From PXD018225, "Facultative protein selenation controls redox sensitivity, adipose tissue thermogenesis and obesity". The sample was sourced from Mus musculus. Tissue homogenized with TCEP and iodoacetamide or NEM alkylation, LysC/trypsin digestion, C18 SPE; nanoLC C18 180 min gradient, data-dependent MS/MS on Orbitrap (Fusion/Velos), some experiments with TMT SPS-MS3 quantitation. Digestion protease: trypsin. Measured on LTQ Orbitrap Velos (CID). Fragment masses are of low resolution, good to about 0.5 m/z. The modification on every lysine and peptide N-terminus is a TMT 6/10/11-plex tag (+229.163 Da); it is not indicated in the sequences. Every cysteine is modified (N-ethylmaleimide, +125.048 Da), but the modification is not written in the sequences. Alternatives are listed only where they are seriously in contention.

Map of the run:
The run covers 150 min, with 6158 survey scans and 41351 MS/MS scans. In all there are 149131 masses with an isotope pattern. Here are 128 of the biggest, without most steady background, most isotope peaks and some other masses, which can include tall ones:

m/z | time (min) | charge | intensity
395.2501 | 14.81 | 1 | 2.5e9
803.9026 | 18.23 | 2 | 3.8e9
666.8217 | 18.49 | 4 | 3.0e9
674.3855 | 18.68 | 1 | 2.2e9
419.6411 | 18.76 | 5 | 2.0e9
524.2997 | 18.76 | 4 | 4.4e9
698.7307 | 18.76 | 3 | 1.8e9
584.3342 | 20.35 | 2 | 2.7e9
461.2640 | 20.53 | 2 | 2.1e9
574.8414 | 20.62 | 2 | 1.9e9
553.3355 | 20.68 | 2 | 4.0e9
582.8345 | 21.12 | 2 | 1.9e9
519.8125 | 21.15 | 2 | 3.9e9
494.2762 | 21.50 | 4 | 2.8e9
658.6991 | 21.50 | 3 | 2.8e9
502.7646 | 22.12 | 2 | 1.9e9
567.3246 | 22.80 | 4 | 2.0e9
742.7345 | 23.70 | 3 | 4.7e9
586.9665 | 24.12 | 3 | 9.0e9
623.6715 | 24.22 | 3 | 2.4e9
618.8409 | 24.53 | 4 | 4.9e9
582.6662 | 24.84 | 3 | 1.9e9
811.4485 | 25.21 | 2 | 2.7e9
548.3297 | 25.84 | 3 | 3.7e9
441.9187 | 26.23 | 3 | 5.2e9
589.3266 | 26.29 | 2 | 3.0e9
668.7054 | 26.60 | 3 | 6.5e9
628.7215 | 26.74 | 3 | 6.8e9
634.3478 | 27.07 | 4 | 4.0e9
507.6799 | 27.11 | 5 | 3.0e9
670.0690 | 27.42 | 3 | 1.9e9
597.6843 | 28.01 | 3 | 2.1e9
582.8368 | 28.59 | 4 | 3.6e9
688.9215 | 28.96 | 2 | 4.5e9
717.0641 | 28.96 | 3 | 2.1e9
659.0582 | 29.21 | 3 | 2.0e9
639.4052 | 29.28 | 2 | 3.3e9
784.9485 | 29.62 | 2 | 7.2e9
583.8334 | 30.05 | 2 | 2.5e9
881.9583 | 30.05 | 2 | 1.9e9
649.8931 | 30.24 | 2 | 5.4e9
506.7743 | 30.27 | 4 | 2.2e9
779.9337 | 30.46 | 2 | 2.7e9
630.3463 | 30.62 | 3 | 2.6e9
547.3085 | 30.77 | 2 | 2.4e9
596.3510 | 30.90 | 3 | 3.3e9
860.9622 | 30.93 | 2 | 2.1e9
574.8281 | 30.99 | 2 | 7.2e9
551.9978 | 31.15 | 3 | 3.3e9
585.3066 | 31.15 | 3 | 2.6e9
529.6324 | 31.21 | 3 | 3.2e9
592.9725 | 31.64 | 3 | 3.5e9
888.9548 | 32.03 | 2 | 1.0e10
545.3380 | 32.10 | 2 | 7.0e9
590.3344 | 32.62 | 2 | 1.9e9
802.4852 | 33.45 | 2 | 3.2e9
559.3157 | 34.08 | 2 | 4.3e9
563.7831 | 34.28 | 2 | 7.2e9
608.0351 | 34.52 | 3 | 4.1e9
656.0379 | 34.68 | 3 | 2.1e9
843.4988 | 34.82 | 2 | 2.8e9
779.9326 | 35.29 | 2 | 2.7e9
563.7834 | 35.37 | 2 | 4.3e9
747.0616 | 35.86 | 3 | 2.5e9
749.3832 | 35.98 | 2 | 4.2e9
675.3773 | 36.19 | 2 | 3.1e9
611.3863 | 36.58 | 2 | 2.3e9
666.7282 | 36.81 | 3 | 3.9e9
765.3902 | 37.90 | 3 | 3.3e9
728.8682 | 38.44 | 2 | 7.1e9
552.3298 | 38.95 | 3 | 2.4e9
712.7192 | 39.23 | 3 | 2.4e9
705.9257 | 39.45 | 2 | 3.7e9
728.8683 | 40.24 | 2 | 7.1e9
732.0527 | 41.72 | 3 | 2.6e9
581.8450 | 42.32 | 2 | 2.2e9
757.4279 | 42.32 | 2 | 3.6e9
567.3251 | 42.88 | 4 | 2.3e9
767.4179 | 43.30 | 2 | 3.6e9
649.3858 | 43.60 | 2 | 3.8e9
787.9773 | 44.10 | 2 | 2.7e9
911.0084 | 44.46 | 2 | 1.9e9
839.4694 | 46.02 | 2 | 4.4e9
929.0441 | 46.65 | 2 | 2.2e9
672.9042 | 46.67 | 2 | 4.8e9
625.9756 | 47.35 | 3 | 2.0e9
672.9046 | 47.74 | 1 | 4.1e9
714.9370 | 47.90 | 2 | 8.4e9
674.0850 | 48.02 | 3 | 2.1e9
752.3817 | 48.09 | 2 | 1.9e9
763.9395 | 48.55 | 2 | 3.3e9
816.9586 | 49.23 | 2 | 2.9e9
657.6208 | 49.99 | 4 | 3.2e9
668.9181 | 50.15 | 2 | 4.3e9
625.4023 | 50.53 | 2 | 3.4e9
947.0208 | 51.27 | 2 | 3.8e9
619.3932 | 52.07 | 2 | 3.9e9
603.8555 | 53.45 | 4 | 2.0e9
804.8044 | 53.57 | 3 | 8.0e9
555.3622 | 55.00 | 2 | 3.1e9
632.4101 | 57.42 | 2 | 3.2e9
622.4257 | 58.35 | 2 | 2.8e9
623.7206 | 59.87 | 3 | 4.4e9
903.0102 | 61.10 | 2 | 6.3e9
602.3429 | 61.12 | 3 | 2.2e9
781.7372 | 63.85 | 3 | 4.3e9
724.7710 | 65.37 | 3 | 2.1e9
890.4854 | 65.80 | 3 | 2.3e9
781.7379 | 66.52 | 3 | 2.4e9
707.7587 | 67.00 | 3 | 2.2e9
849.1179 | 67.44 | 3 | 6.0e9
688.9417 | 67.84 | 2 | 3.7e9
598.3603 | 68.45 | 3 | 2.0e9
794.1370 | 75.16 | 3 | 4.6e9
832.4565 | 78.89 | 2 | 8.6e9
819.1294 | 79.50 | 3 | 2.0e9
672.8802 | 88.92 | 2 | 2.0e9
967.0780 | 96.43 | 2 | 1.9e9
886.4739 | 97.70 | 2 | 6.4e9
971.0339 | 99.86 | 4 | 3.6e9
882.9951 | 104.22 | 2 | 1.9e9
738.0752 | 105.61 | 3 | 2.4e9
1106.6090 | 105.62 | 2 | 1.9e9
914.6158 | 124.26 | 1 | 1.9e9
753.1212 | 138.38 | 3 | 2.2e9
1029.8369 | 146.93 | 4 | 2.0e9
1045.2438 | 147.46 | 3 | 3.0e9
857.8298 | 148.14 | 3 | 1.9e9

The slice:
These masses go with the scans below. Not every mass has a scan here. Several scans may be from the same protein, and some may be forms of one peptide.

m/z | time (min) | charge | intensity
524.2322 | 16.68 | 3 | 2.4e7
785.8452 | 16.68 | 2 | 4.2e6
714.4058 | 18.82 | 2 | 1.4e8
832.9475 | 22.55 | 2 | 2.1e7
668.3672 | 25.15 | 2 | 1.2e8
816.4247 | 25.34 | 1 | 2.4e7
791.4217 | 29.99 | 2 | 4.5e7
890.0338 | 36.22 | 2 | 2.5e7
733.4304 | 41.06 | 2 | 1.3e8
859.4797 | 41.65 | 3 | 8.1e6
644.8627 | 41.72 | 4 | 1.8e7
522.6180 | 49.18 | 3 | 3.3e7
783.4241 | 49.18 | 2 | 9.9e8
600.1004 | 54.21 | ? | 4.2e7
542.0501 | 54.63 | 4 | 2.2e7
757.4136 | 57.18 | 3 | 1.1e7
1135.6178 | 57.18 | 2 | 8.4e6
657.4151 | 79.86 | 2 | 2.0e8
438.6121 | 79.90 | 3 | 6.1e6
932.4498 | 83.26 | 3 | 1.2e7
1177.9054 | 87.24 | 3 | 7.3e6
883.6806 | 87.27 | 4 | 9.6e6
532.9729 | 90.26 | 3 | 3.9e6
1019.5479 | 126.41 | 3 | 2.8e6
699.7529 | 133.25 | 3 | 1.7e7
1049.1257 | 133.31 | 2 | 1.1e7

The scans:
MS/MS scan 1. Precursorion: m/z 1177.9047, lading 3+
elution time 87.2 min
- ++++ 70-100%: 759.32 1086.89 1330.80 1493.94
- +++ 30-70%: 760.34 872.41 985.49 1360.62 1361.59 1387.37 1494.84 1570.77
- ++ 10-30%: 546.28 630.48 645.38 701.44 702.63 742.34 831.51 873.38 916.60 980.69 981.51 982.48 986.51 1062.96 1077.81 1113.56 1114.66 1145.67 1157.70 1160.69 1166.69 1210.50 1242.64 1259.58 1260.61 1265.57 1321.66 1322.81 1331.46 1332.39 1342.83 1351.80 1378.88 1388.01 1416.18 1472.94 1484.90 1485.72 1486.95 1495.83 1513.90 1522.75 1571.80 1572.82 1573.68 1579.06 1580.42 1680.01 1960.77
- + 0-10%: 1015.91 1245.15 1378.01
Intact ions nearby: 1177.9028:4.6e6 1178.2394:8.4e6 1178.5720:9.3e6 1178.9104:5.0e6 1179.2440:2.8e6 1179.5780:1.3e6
Peak annotations: y4 (546.28), b4 or b9 2+ (630.48), y5 (645.38), b5 (701.44), y6-NH3 (742.34), y6 (759.32), y6 isotope (760.34), y7 (872.41), y7 isotope (873.38), b7 (916.60), b16 2+ (980.69), y17 2+ (981.51), y8 (985.49), y8 isotope (986.51), y19 2+ (1086.89), y9 (1113.56), y9 isotope (1114.66), b19 2+ (1145.67), b20 2+ (1210.50), y10 (1242.64), b9 (1259.58), b9 isotope (1260.61), b22-H2O 2+ (1321.66), b22 2+ (1330.80), b10 (1360.62), b10 isotope (1361.59), b23 2+ (1387.37), y24 2+ (1416.18), b25-H2O 2+ (1484.90), y12 (1485.72), b25 2+ (1493.94), b12 (1570.77), b12 isotope (1571.80)
First choice: TSLVASQDCTPLGSNMSDQEQLLNVENQR
Match probability: 99%
Close rivals: none found

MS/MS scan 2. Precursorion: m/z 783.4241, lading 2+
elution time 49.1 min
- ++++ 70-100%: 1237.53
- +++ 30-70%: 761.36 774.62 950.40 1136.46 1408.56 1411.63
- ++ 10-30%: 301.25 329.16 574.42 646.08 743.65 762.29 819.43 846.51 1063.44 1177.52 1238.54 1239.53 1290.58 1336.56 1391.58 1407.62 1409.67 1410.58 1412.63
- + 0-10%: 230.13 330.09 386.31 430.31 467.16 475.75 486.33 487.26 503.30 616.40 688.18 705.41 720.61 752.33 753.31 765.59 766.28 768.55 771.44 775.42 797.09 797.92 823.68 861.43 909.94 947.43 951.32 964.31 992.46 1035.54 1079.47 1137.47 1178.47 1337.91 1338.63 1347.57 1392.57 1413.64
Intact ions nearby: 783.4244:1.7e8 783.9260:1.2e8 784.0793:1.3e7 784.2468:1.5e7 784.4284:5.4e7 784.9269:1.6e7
Peak annotations: a1 (301.25), b1 (329.16), b2 (430.31), b3 (487.26), y4 (503.30), b4 (574.42), y5 (616.40), b5 (705.41), parent-H2O 2+ (774.62), b6 (819.43), y7 (861.43), b7 (950.40), b7 isotope (951.32), y8 (992.46), a8 (1035.54), b8 (1063.44), y9 (1079.47), y10 (1136.46), y10 isotope (1137.47), b9 (1177.52), b9 isotope (1178.47), y11 (1237.53), y11 isotope (1238.54), b10 (1290.58), b11 (1391.58), b11 isotope (1392.57)
First choice: VTGSMNMLNLTR
Match probability: 99%
Close rivals: none found

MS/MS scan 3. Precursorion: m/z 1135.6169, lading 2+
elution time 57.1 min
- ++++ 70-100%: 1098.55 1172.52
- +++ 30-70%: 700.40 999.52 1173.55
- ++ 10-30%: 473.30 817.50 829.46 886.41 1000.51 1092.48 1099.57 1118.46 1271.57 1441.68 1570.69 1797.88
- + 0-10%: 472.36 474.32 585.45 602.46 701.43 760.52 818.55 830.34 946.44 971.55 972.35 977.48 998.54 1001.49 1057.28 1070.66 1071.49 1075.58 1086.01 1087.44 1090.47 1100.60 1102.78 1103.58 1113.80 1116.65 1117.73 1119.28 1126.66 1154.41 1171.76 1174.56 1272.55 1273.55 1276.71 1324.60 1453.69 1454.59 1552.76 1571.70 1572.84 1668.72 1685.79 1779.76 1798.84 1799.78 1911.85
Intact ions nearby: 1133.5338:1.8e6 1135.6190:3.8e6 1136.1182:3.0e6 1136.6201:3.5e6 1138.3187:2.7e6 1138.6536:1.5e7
Peak annotations: b2 (472.36), y2 (473.30), y2 isotope (474.32), b3 (585.45), y3 (602.46), b4 (700.40), b4 isotope (701.43), y5 (760.52), y6 (817.50), y6 isotope (818.55), b5 (829.46), b5 isotope (830.34), b6 (886.41), y7 (946.44), a7 (971.55), b7 (999.52), b7 isotope (1000.51), a8 (1070.66), y8 (1075.58), b8 (1098.55), b8 isotope (1099.57), parent-H2O 2+ (1126.66), y9 (1172.52), y9 isotope (1173.55), y10 (1271.57), y10 isotope (1272.55), b10 (1324.60), y12 (1441.68), b11 (1453.69), b11 isotope (1454.59), y13-H2O (1552.76), y13 (1570.69), y13 isotope (1571.70), y14 (1685.79), b15-H2O (1779.76), b15 (1797.88), y16 (1911.85)
First choice: ELIDEGIVPEEGGTEPK
Match probability: 99%
Close rivals: none found

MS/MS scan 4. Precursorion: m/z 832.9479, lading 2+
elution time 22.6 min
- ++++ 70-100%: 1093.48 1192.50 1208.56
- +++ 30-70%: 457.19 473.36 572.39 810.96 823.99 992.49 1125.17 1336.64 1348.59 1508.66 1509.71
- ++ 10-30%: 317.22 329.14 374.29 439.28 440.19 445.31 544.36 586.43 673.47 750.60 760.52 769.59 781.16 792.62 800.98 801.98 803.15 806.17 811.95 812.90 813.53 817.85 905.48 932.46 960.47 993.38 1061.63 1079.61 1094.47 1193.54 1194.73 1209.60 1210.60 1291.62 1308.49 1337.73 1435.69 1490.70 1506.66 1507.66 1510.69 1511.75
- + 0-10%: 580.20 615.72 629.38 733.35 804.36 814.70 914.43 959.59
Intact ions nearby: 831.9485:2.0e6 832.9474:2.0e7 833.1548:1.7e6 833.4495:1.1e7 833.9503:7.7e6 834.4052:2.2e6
Peak annotations: b1 (317.22), y3 (329.14), b2 (374.29), y4-H2O (439.28), y4-NH3 (440.19), a3 (445.31), y4 (457.19), b3 (473.36), a4 (544.36), b4 (572.39), y5 (586.43), b5 (673.47), y6 (733.35), b6 (760.52), b7-H2O (813.53), parent-H2O 2+ (823.99), y8 (905.48), b8-H2O (914.43), b8 (932.46), y9 (992.49), y9 isotope (993.38), b9-H2O (1061.63), b9 (1079.61), y10 (1093.48), y10 isotope (1094.47), y11 (1192.50), y11 isotope (1193.54), b10 (1208.56), b10 isotope (1209.60), y12 (1291.62), b11 (1336.64), b11 isotope (1337.73), y13 (1348.59), b13 (1490.70)
First choice: SGVVTSATFEQPGR
Match probability: 99%
Close rivals: none found

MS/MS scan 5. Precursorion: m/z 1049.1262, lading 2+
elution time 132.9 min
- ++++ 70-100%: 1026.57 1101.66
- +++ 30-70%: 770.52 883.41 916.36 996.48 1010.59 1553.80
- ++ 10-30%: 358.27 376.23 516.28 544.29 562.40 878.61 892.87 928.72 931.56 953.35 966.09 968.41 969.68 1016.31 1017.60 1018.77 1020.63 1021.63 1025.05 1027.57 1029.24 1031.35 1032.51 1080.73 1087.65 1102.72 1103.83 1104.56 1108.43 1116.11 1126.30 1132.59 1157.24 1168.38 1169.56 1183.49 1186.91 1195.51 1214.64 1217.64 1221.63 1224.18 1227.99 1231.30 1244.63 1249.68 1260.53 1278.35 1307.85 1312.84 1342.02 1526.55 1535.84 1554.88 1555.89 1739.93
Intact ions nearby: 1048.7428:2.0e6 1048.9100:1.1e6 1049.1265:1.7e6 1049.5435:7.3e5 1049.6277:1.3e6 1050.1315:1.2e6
Peak annotations: b1 or y1-H2O (358.27), y1 (376.23), a2 (516.28), b2 (544.29), y3 (562.40), b4 (770.52), b5 (883.41), a6 (968.41), b6 (996.48), y8 (1101.66), y8 isotope (1102.72), y9 (1214.64), b9 (1307.85), b11 (1535.84), y12 (1553.80), y12 isotope (1554.88), y13 (1739.93)
First choice: QWPELIPTLVESVK
Match probability: 99%
Close rivals: none found

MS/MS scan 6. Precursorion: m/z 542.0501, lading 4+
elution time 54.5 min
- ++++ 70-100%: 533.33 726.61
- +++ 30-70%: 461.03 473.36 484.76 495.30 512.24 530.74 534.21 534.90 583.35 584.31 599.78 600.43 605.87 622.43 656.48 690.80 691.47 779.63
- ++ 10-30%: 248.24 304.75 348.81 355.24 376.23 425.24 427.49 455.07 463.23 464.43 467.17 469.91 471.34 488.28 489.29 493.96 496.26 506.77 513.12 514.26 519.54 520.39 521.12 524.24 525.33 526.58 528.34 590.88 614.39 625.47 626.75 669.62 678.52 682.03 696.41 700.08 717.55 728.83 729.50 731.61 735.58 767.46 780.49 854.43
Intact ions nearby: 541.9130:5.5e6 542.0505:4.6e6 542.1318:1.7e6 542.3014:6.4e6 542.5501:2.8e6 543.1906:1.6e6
Peak annotations: b3 2+ (248.24), b4 2+ (304.75), b5 2+ (355.24), y3 (425.24), b7 2+ (469.91), y9 2+ (484.76), b3 (495.30), b3 isotope (496.26), y4 (512.24), y4 isotope (513.12), y5 (583.35), y5 isotope (584.31), b9 2+ (599.78), y11 2+ (614.39), b10 2+ (656.48), y12 2+ (678.52), y6 (696.41), b11 2+ (700.08), y13 2+ (728.83), b12 2+ (735.58), y7 (767.46), y14 2+ (779.63), y8 (854.43)
First choice: GAHLTTQEMLSALASHIR
Match probability: 99%
Close rivals: none found

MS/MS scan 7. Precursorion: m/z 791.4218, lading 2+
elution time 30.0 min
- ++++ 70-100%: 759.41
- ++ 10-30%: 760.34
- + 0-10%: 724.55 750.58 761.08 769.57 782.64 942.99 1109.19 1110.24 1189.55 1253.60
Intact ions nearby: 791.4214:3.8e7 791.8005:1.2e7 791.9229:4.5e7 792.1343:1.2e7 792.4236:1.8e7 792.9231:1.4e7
Peak annotations: y11 (1253.60)
First choice: VTGSMNM(+15.99)LNLTR
Match probability: 30%
Close rivals: VTGSM(+15.99)NMLNLTR (confidence 30%)

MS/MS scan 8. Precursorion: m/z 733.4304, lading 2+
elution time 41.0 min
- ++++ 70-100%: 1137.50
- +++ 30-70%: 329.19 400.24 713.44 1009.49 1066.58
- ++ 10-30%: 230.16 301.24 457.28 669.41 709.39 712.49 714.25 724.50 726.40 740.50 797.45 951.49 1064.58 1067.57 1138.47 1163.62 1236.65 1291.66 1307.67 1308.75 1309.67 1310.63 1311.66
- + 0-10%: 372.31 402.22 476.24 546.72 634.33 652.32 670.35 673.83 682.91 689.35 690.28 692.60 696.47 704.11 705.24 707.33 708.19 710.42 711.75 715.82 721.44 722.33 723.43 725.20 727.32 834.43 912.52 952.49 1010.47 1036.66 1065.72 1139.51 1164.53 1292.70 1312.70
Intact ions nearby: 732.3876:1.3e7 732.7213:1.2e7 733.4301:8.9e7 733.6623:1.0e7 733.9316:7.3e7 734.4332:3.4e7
Peak annotations: a1 (301.24), b1 (329.19), a2 (372.31), b2 (400.24), y3 (402.22), b3 (457.28), y6-NH3 (652.32), y6 (669.41), y6 isotope (670.35), y7-NH3 (709.39), y7-NH3 isotope (710.42), a5 (712.49), parent-H2O 2+ (724.50), y7 (726.40), y7 isotope (727.32), b5 (740.50), b6 (797.45), y8 (912.52), b8 (951.49), b8 isotope (952.49), y9 (1009.49), y9 isotope (1010.47), a9 (1036.66), b9 (1064.58), b9 isotope (1065.72), y10 (1066.58), y10 isotope (1067.57), y11 (1137.50), y11 isotope (1138.47), b10 (1163.62), b10 isotope (1164.53), b11 (1291.66), b11 isotope (1292.70)
First choice: VAGPWGPGLVQR
Match probability: 99%
Close rivals: none found

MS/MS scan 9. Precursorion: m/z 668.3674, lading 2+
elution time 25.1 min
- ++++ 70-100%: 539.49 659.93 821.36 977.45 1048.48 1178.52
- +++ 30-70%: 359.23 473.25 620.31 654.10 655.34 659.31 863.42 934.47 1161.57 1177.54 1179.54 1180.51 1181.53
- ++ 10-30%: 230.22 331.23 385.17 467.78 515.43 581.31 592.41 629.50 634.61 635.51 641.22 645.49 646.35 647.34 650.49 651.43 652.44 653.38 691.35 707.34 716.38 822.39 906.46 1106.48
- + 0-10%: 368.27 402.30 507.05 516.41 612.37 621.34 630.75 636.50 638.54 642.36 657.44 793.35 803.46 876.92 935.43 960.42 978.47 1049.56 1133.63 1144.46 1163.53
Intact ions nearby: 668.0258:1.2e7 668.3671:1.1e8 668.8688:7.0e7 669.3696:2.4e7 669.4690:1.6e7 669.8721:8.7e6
Peak annotations: a1 (331.23), b1 (359.23), y3-NH3 (385.17), y3 (402.30), b2 (473.25), y4 (515.43), a3 (592.41), y5-NH3 (612.37), b3 (620.31), b3 isotope (621.34), parent-H2O 2+ (659.31), b4 (707.34), y6 (716.38), a5 (793.35), b5-H2O (803.46), b5 (821.36), b5 isotope (822.39), y7 (863.42), a6 (906.46), b6 (934.47), b6 isotope (935.43), y8-NH3 (960.42), y8 (977.45), y8 isotope (978.47), b7 (1048.48), b7 isotope (1049.56), a8 (1133.63), b8-NH3 (1144.46), b8 (1161.57)
First choice: ENFSNINLR
Match probability: 99%
Close rivals: none found

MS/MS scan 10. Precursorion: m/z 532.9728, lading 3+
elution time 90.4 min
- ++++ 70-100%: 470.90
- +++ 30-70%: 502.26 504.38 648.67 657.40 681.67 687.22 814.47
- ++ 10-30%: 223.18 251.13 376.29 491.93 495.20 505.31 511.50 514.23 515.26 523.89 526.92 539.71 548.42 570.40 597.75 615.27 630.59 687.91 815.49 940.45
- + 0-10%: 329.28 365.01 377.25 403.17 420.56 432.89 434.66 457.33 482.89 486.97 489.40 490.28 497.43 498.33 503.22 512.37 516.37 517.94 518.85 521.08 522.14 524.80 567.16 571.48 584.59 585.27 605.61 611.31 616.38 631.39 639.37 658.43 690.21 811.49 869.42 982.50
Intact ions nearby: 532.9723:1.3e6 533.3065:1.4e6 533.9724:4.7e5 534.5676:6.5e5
Peak annotations: y2 (403.17), b3 (457.33), y7 2+ (470.90), b8-H2O 2+ (482.89), b8 2+ (491.93), y3 (502.26), y3 isotope (503.22), y8 2+ (514.23), parent-H2O 3+ (526.92), b9 2+ (548.42), b4 (570.40), b4 isotope (571.48), b10 2+ (597.75), y4 (615.27), y4 isotope (616.38), b5-H2O (639.37), b5 (657.40), b5 isotope (658.43), b7 (869.42), y7 (940.45), b8 (982.50)
First choice: GLGLSPDLIVCR
Match probability: 99%
Close rivals: none found

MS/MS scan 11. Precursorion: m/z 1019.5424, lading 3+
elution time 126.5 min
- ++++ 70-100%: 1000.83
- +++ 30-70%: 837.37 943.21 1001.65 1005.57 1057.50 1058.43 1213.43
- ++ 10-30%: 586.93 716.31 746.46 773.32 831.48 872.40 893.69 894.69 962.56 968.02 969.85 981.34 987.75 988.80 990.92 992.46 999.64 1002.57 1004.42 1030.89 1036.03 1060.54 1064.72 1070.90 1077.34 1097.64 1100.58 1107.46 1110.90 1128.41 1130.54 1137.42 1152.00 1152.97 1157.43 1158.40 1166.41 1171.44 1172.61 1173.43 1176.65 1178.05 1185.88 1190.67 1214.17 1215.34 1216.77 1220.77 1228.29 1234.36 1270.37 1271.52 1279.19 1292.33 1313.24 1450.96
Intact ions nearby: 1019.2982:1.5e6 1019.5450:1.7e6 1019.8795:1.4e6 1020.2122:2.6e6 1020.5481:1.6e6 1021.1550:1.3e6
Peak annotations: b6 2+ or y10 2+ (586.93), y6 (716.31), y7 (831.48), b10 2+ (837.37), b11 2+ (893.69), b12 2+ or y16 2+ (943.21), b13 2+ or y17 2+ (1000.83), y9 (1057.50), y9 isotope (1058.43), b16 2+ (1171.44), y20 2+ (1292.33)
First choice: EDLIKDLQMQLVDPEDIPAMER
Match probability: 99%
Close rivals: none found

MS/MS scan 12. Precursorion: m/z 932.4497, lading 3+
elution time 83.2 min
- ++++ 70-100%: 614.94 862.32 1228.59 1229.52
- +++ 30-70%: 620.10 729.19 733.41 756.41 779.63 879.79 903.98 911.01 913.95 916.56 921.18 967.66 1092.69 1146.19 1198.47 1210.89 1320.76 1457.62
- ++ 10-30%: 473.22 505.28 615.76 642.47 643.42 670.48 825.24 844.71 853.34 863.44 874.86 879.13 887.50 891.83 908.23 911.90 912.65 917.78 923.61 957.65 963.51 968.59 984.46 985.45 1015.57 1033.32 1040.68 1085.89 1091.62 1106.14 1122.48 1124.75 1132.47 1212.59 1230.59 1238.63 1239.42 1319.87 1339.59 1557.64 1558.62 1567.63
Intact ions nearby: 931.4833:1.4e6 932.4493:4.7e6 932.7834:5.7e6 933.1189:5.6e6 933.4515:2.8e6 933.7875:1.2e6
Peak annotations: y2 (505.28), y7 2+ (614.94), b9 2+ (620.10), y3 (642.47), b10 2+ (670.48), b5 (733.41), y4 (756.41), y9 2+ (779.63), y10 2+ (853.34), b6 (862.32), b6 isotope (863.44), b7 (963.51), y12 2+ (967.66), y5 (984.46), b8 (1091.62), b16 2+ (1146.19), b17 2+ (1210.89), y7 (1228.59), y7 isotope (1229.52), b9 (1238.63), b10 (1339.59), y9 (1557.64), y9 isotope (1558.62), b11 (1567.63)
First choice: MTGTLETQFTCPFCNHEK
Match probability: 99%
Close rivals: none found

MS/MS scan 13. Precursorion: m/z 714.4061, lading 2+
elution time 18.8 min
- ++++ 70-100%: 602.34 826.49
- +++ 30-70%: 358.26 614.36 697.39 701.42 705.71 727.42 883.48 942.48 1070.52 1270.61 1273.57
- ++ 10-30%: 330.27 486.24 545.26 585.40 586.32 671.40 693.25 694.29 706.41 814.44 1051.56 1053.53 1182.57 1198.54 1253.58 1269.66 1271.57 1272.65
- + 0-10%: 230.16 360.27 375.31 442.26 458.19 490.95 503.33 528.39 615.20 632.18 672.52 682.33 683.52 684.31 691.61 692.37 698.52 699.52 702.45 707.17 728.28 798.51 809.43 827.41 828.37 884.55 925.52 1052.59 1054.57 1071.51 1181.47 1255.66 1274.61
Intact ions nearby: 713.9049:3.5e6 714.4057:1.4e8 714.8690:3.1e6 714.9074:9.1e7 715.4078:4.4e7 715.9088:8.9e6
Peak annotations: a1 (330.27), b1 (358.26), y3-NH3 (360.27), a2 (458.19), b2 (486.24), y5 (545.26), y6 (602.34), b3 (614.36), b3 isotope (615.20), y7-NH3 (684.31), a4 (699.52), y7 (701.42), y7 isotope (702.45), parent-H2O 2+ (705.71), b4 (727.42), b4 isotope (728.28), a5 (798.51), b5-NH3 (809.43), y8 (814.44), b5 (826.49), b5 isotope (827.41), b6 (883.48), b6 isotope (884.55), y9-NH3 (925.52), y9 (942.48), b8 (1051.56), y10-NH3 (1053.53), y10-NH3 isotope (1054.57), y10 (1070.52), y10 isotope (1071.51), b9 (1182.57), b10 (1253.58)
First choice: QQQLVGPAMAR
Match probability: 99%
Close rivals: none found

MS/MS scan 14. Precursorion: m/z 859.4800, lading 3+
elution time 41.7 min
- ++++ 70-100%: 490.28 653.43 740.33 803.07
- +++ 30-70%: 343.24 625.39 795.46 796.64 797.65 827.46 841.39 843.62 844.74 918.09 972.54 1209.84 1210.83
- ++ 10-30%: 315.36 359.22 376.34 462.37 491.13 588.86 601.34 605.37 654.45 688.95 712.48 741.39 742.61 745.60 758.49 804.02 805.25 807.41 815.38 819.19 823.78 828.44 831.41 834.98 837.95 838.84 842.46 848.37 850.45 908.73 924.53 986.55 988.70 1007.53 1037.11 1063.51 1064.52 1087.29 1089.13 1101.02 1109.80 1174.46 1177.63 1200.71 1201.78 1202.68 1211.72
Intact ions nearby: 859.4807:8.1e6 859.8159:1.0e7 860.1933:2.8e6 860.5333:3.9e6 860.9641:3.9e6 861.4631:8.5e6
Peak annotations: b1 (359.22), y1 (376.34), b6 2+ (588.86), b3 (601.34), y3 (605.37), b8 2+ (688.95), y15 3+ (740.33), b9 2+ (745.60), b10 2+ (803.07), b12 2+ (918.09), y6 (972.54), b13 2+ (986.55), y13 2+ (988.70), b14 2+ (1037.11), y15 2+ (1109.80), y8 (1200.71), y8 isotope (1201.78)
First choice: ELEAFKAELDTEHTQK
Match probability: 99%
Close rivals: none found

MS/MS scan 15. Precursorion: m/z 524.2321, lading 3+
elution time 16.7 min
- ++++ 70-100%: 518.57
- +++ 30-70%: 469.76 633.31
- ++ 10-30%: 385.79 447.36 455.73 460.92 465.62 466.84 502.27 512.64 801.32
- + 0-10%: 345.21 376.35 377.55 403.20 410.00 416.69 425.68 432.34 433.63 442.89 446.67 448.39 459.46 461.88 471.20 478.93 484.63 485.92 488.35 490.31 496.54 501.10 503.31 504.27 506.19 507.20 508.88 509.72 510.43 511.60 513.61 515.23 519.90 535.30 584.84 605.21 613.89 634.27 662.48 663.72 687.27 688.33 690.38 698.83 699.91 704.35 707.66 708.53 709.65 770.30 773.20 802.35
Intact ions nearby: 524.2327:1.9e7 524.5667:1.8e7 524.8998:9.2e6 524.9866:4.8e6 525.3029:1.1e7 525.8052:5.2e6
Peak annotations: b1 (345.21), y5 2+ (385.79), y2 (403.20), b6-H2O 2+ (460.92), b6 2+ (469.76), y3 (502.27), y3 isotope (503.31), parent-H2O 3+ (518.57), y4 (633.31), y4 isotope (634.27), b4 (687.27), b4 isotope (688.33), y5 (770.30), b5 (801.32), b5 isotope (802.35)
First choice: DGGCNHMVCR
Match probability: 99%
Close rivals: none found

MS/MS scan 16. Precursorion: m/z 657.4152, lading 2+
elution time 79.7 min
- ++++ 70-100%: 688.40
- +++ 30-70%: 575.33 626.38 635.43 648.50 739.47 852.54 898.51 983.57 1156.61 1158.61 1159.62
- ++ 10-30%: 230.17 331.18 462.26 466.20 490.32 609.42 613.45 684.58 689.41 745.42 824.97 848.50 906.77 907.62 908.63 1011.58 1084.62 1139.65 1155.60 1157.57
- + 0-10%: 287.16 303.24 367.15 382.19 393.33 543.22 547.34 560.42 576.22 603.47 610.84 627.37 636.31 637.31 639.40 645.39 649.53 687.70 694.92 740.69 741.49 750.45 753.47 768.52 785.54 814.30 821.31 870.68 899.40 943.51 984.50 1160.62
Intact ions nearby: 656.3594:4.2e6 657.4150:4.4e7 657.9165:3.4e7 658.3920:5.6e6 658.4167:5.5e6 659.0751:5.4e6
Peak annotations: a1 or y2 (303.24), b1 (331.18), b2 (462.26), a3 (547.34), b3 (575.33), b3 isotope (576.22), y5 (626.38), y5 isotope (627.37), parent-H2O 2+ (648.50), b4 (688.40), b4 isotope (689.41), y6 (739.47), b5 (785.54), y7 (852.54), b6 (898.51), b6 isotope (899.40), y8 (983.57), y8 isotope (984.50), b7 (1011.58), b8 (1139.65)
First choice: TMLLPLLQR
Match probability: 99%
Close rivals: none found

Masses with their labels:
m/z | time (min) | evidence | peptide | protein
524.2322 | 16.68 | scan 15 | DGGCNHMVCR | Arih1
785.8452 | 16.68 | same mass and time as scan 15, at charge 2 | DGGCNHMVCR | Arih1
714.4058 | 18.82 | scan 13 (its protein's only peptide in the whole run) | QQQLVGPAMAR | Emilin1 (rests on one peptide)
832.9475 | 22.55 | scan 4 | SGVVTSATFEQPGR | Pgs1
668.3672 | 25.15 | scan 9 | ENFSNINLR | Svil
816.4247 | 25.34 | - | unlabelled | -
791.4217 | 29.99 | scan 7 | VTGSMNM(+15.99)LNLTR (only a guess) | Mrps5, if the peptide is right
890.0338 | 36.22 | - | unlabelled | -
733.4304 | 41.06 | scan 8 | VAGPWGPGLVQR | Abhd4
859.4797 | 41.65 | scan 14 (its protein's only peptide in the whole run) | ELEAFKAELDTEHTQK | Dtnbp1 (rests on one peptide)
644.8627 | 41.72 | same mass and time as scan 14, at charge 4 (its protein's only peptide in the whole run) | ELEAFKAELDTEHTQK | Dtnbp1 (rests on one peptide)
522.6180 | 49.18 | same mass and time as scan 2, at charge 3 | VTGSMNMLNLTR | Mrps5
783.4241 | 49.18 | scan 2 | VTGSMNMLNLTR | Mrps5
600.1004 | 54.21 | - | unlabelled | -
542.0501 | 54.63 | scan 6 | GAHLTTQEMLSALASHIR | Mrpl53
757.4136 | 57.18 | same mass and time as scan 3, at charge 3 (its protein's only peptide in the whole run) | ELIDEGIVPEEGGTEPK | Zc3hc1 (rests on one peptide)
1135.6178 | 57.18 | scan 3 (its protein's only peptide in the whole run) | ELIDEGIVPEEGGTEPK | Zc3hc1 (rests on one peptide)
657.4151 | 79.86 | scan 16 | TMLLPLLQR | Pgs1
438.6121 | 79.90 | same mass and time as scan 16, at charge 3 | TMLLPLLQR | Pgs1
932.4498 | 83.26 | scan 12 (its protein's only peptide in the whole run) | MTGTLETQFTCPFCNHEK | Elof1 (rests on one peptide)
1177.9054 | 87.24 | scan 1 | TSLVASQDCTPLGSNMSDQEQLLNVENQR | Svil
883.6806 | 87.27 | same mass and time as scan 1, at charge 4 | TSLVASQDCTPLGSNMSDQEQLLNVENQR | Svil
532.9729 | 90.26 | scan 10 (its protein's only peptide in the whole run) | GLGLSPDLIVCR | Ctps2 (rests on one peptide)
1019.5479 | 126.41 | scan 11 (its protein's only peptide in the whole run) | EDLIKDLQMQLVDPEDIPAMER | Pde4dip (rests on one peptide)
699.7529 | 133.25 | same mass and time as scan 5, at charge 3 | QWPELIPTLVESVK | Ipo11
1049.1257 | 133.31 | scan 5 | QWPELIPTLVESVK | Ipo11

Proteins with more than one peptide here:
- Scans 1 and 9: 2 peptides of Supervillin (Svil, Q8K4L3). These scans cover residues 170-198 and 1372-1380 of its 2170 residues.
- Scans 4 and 16: 2 peptides of CDP-diacylglycerol--glycerol-3-phosphate 3-phosphatidyltransferase, mitochondrial (Pgs1, Q8BHF7). These scans cover residues 174-182 and 523-536 of its 553 residues.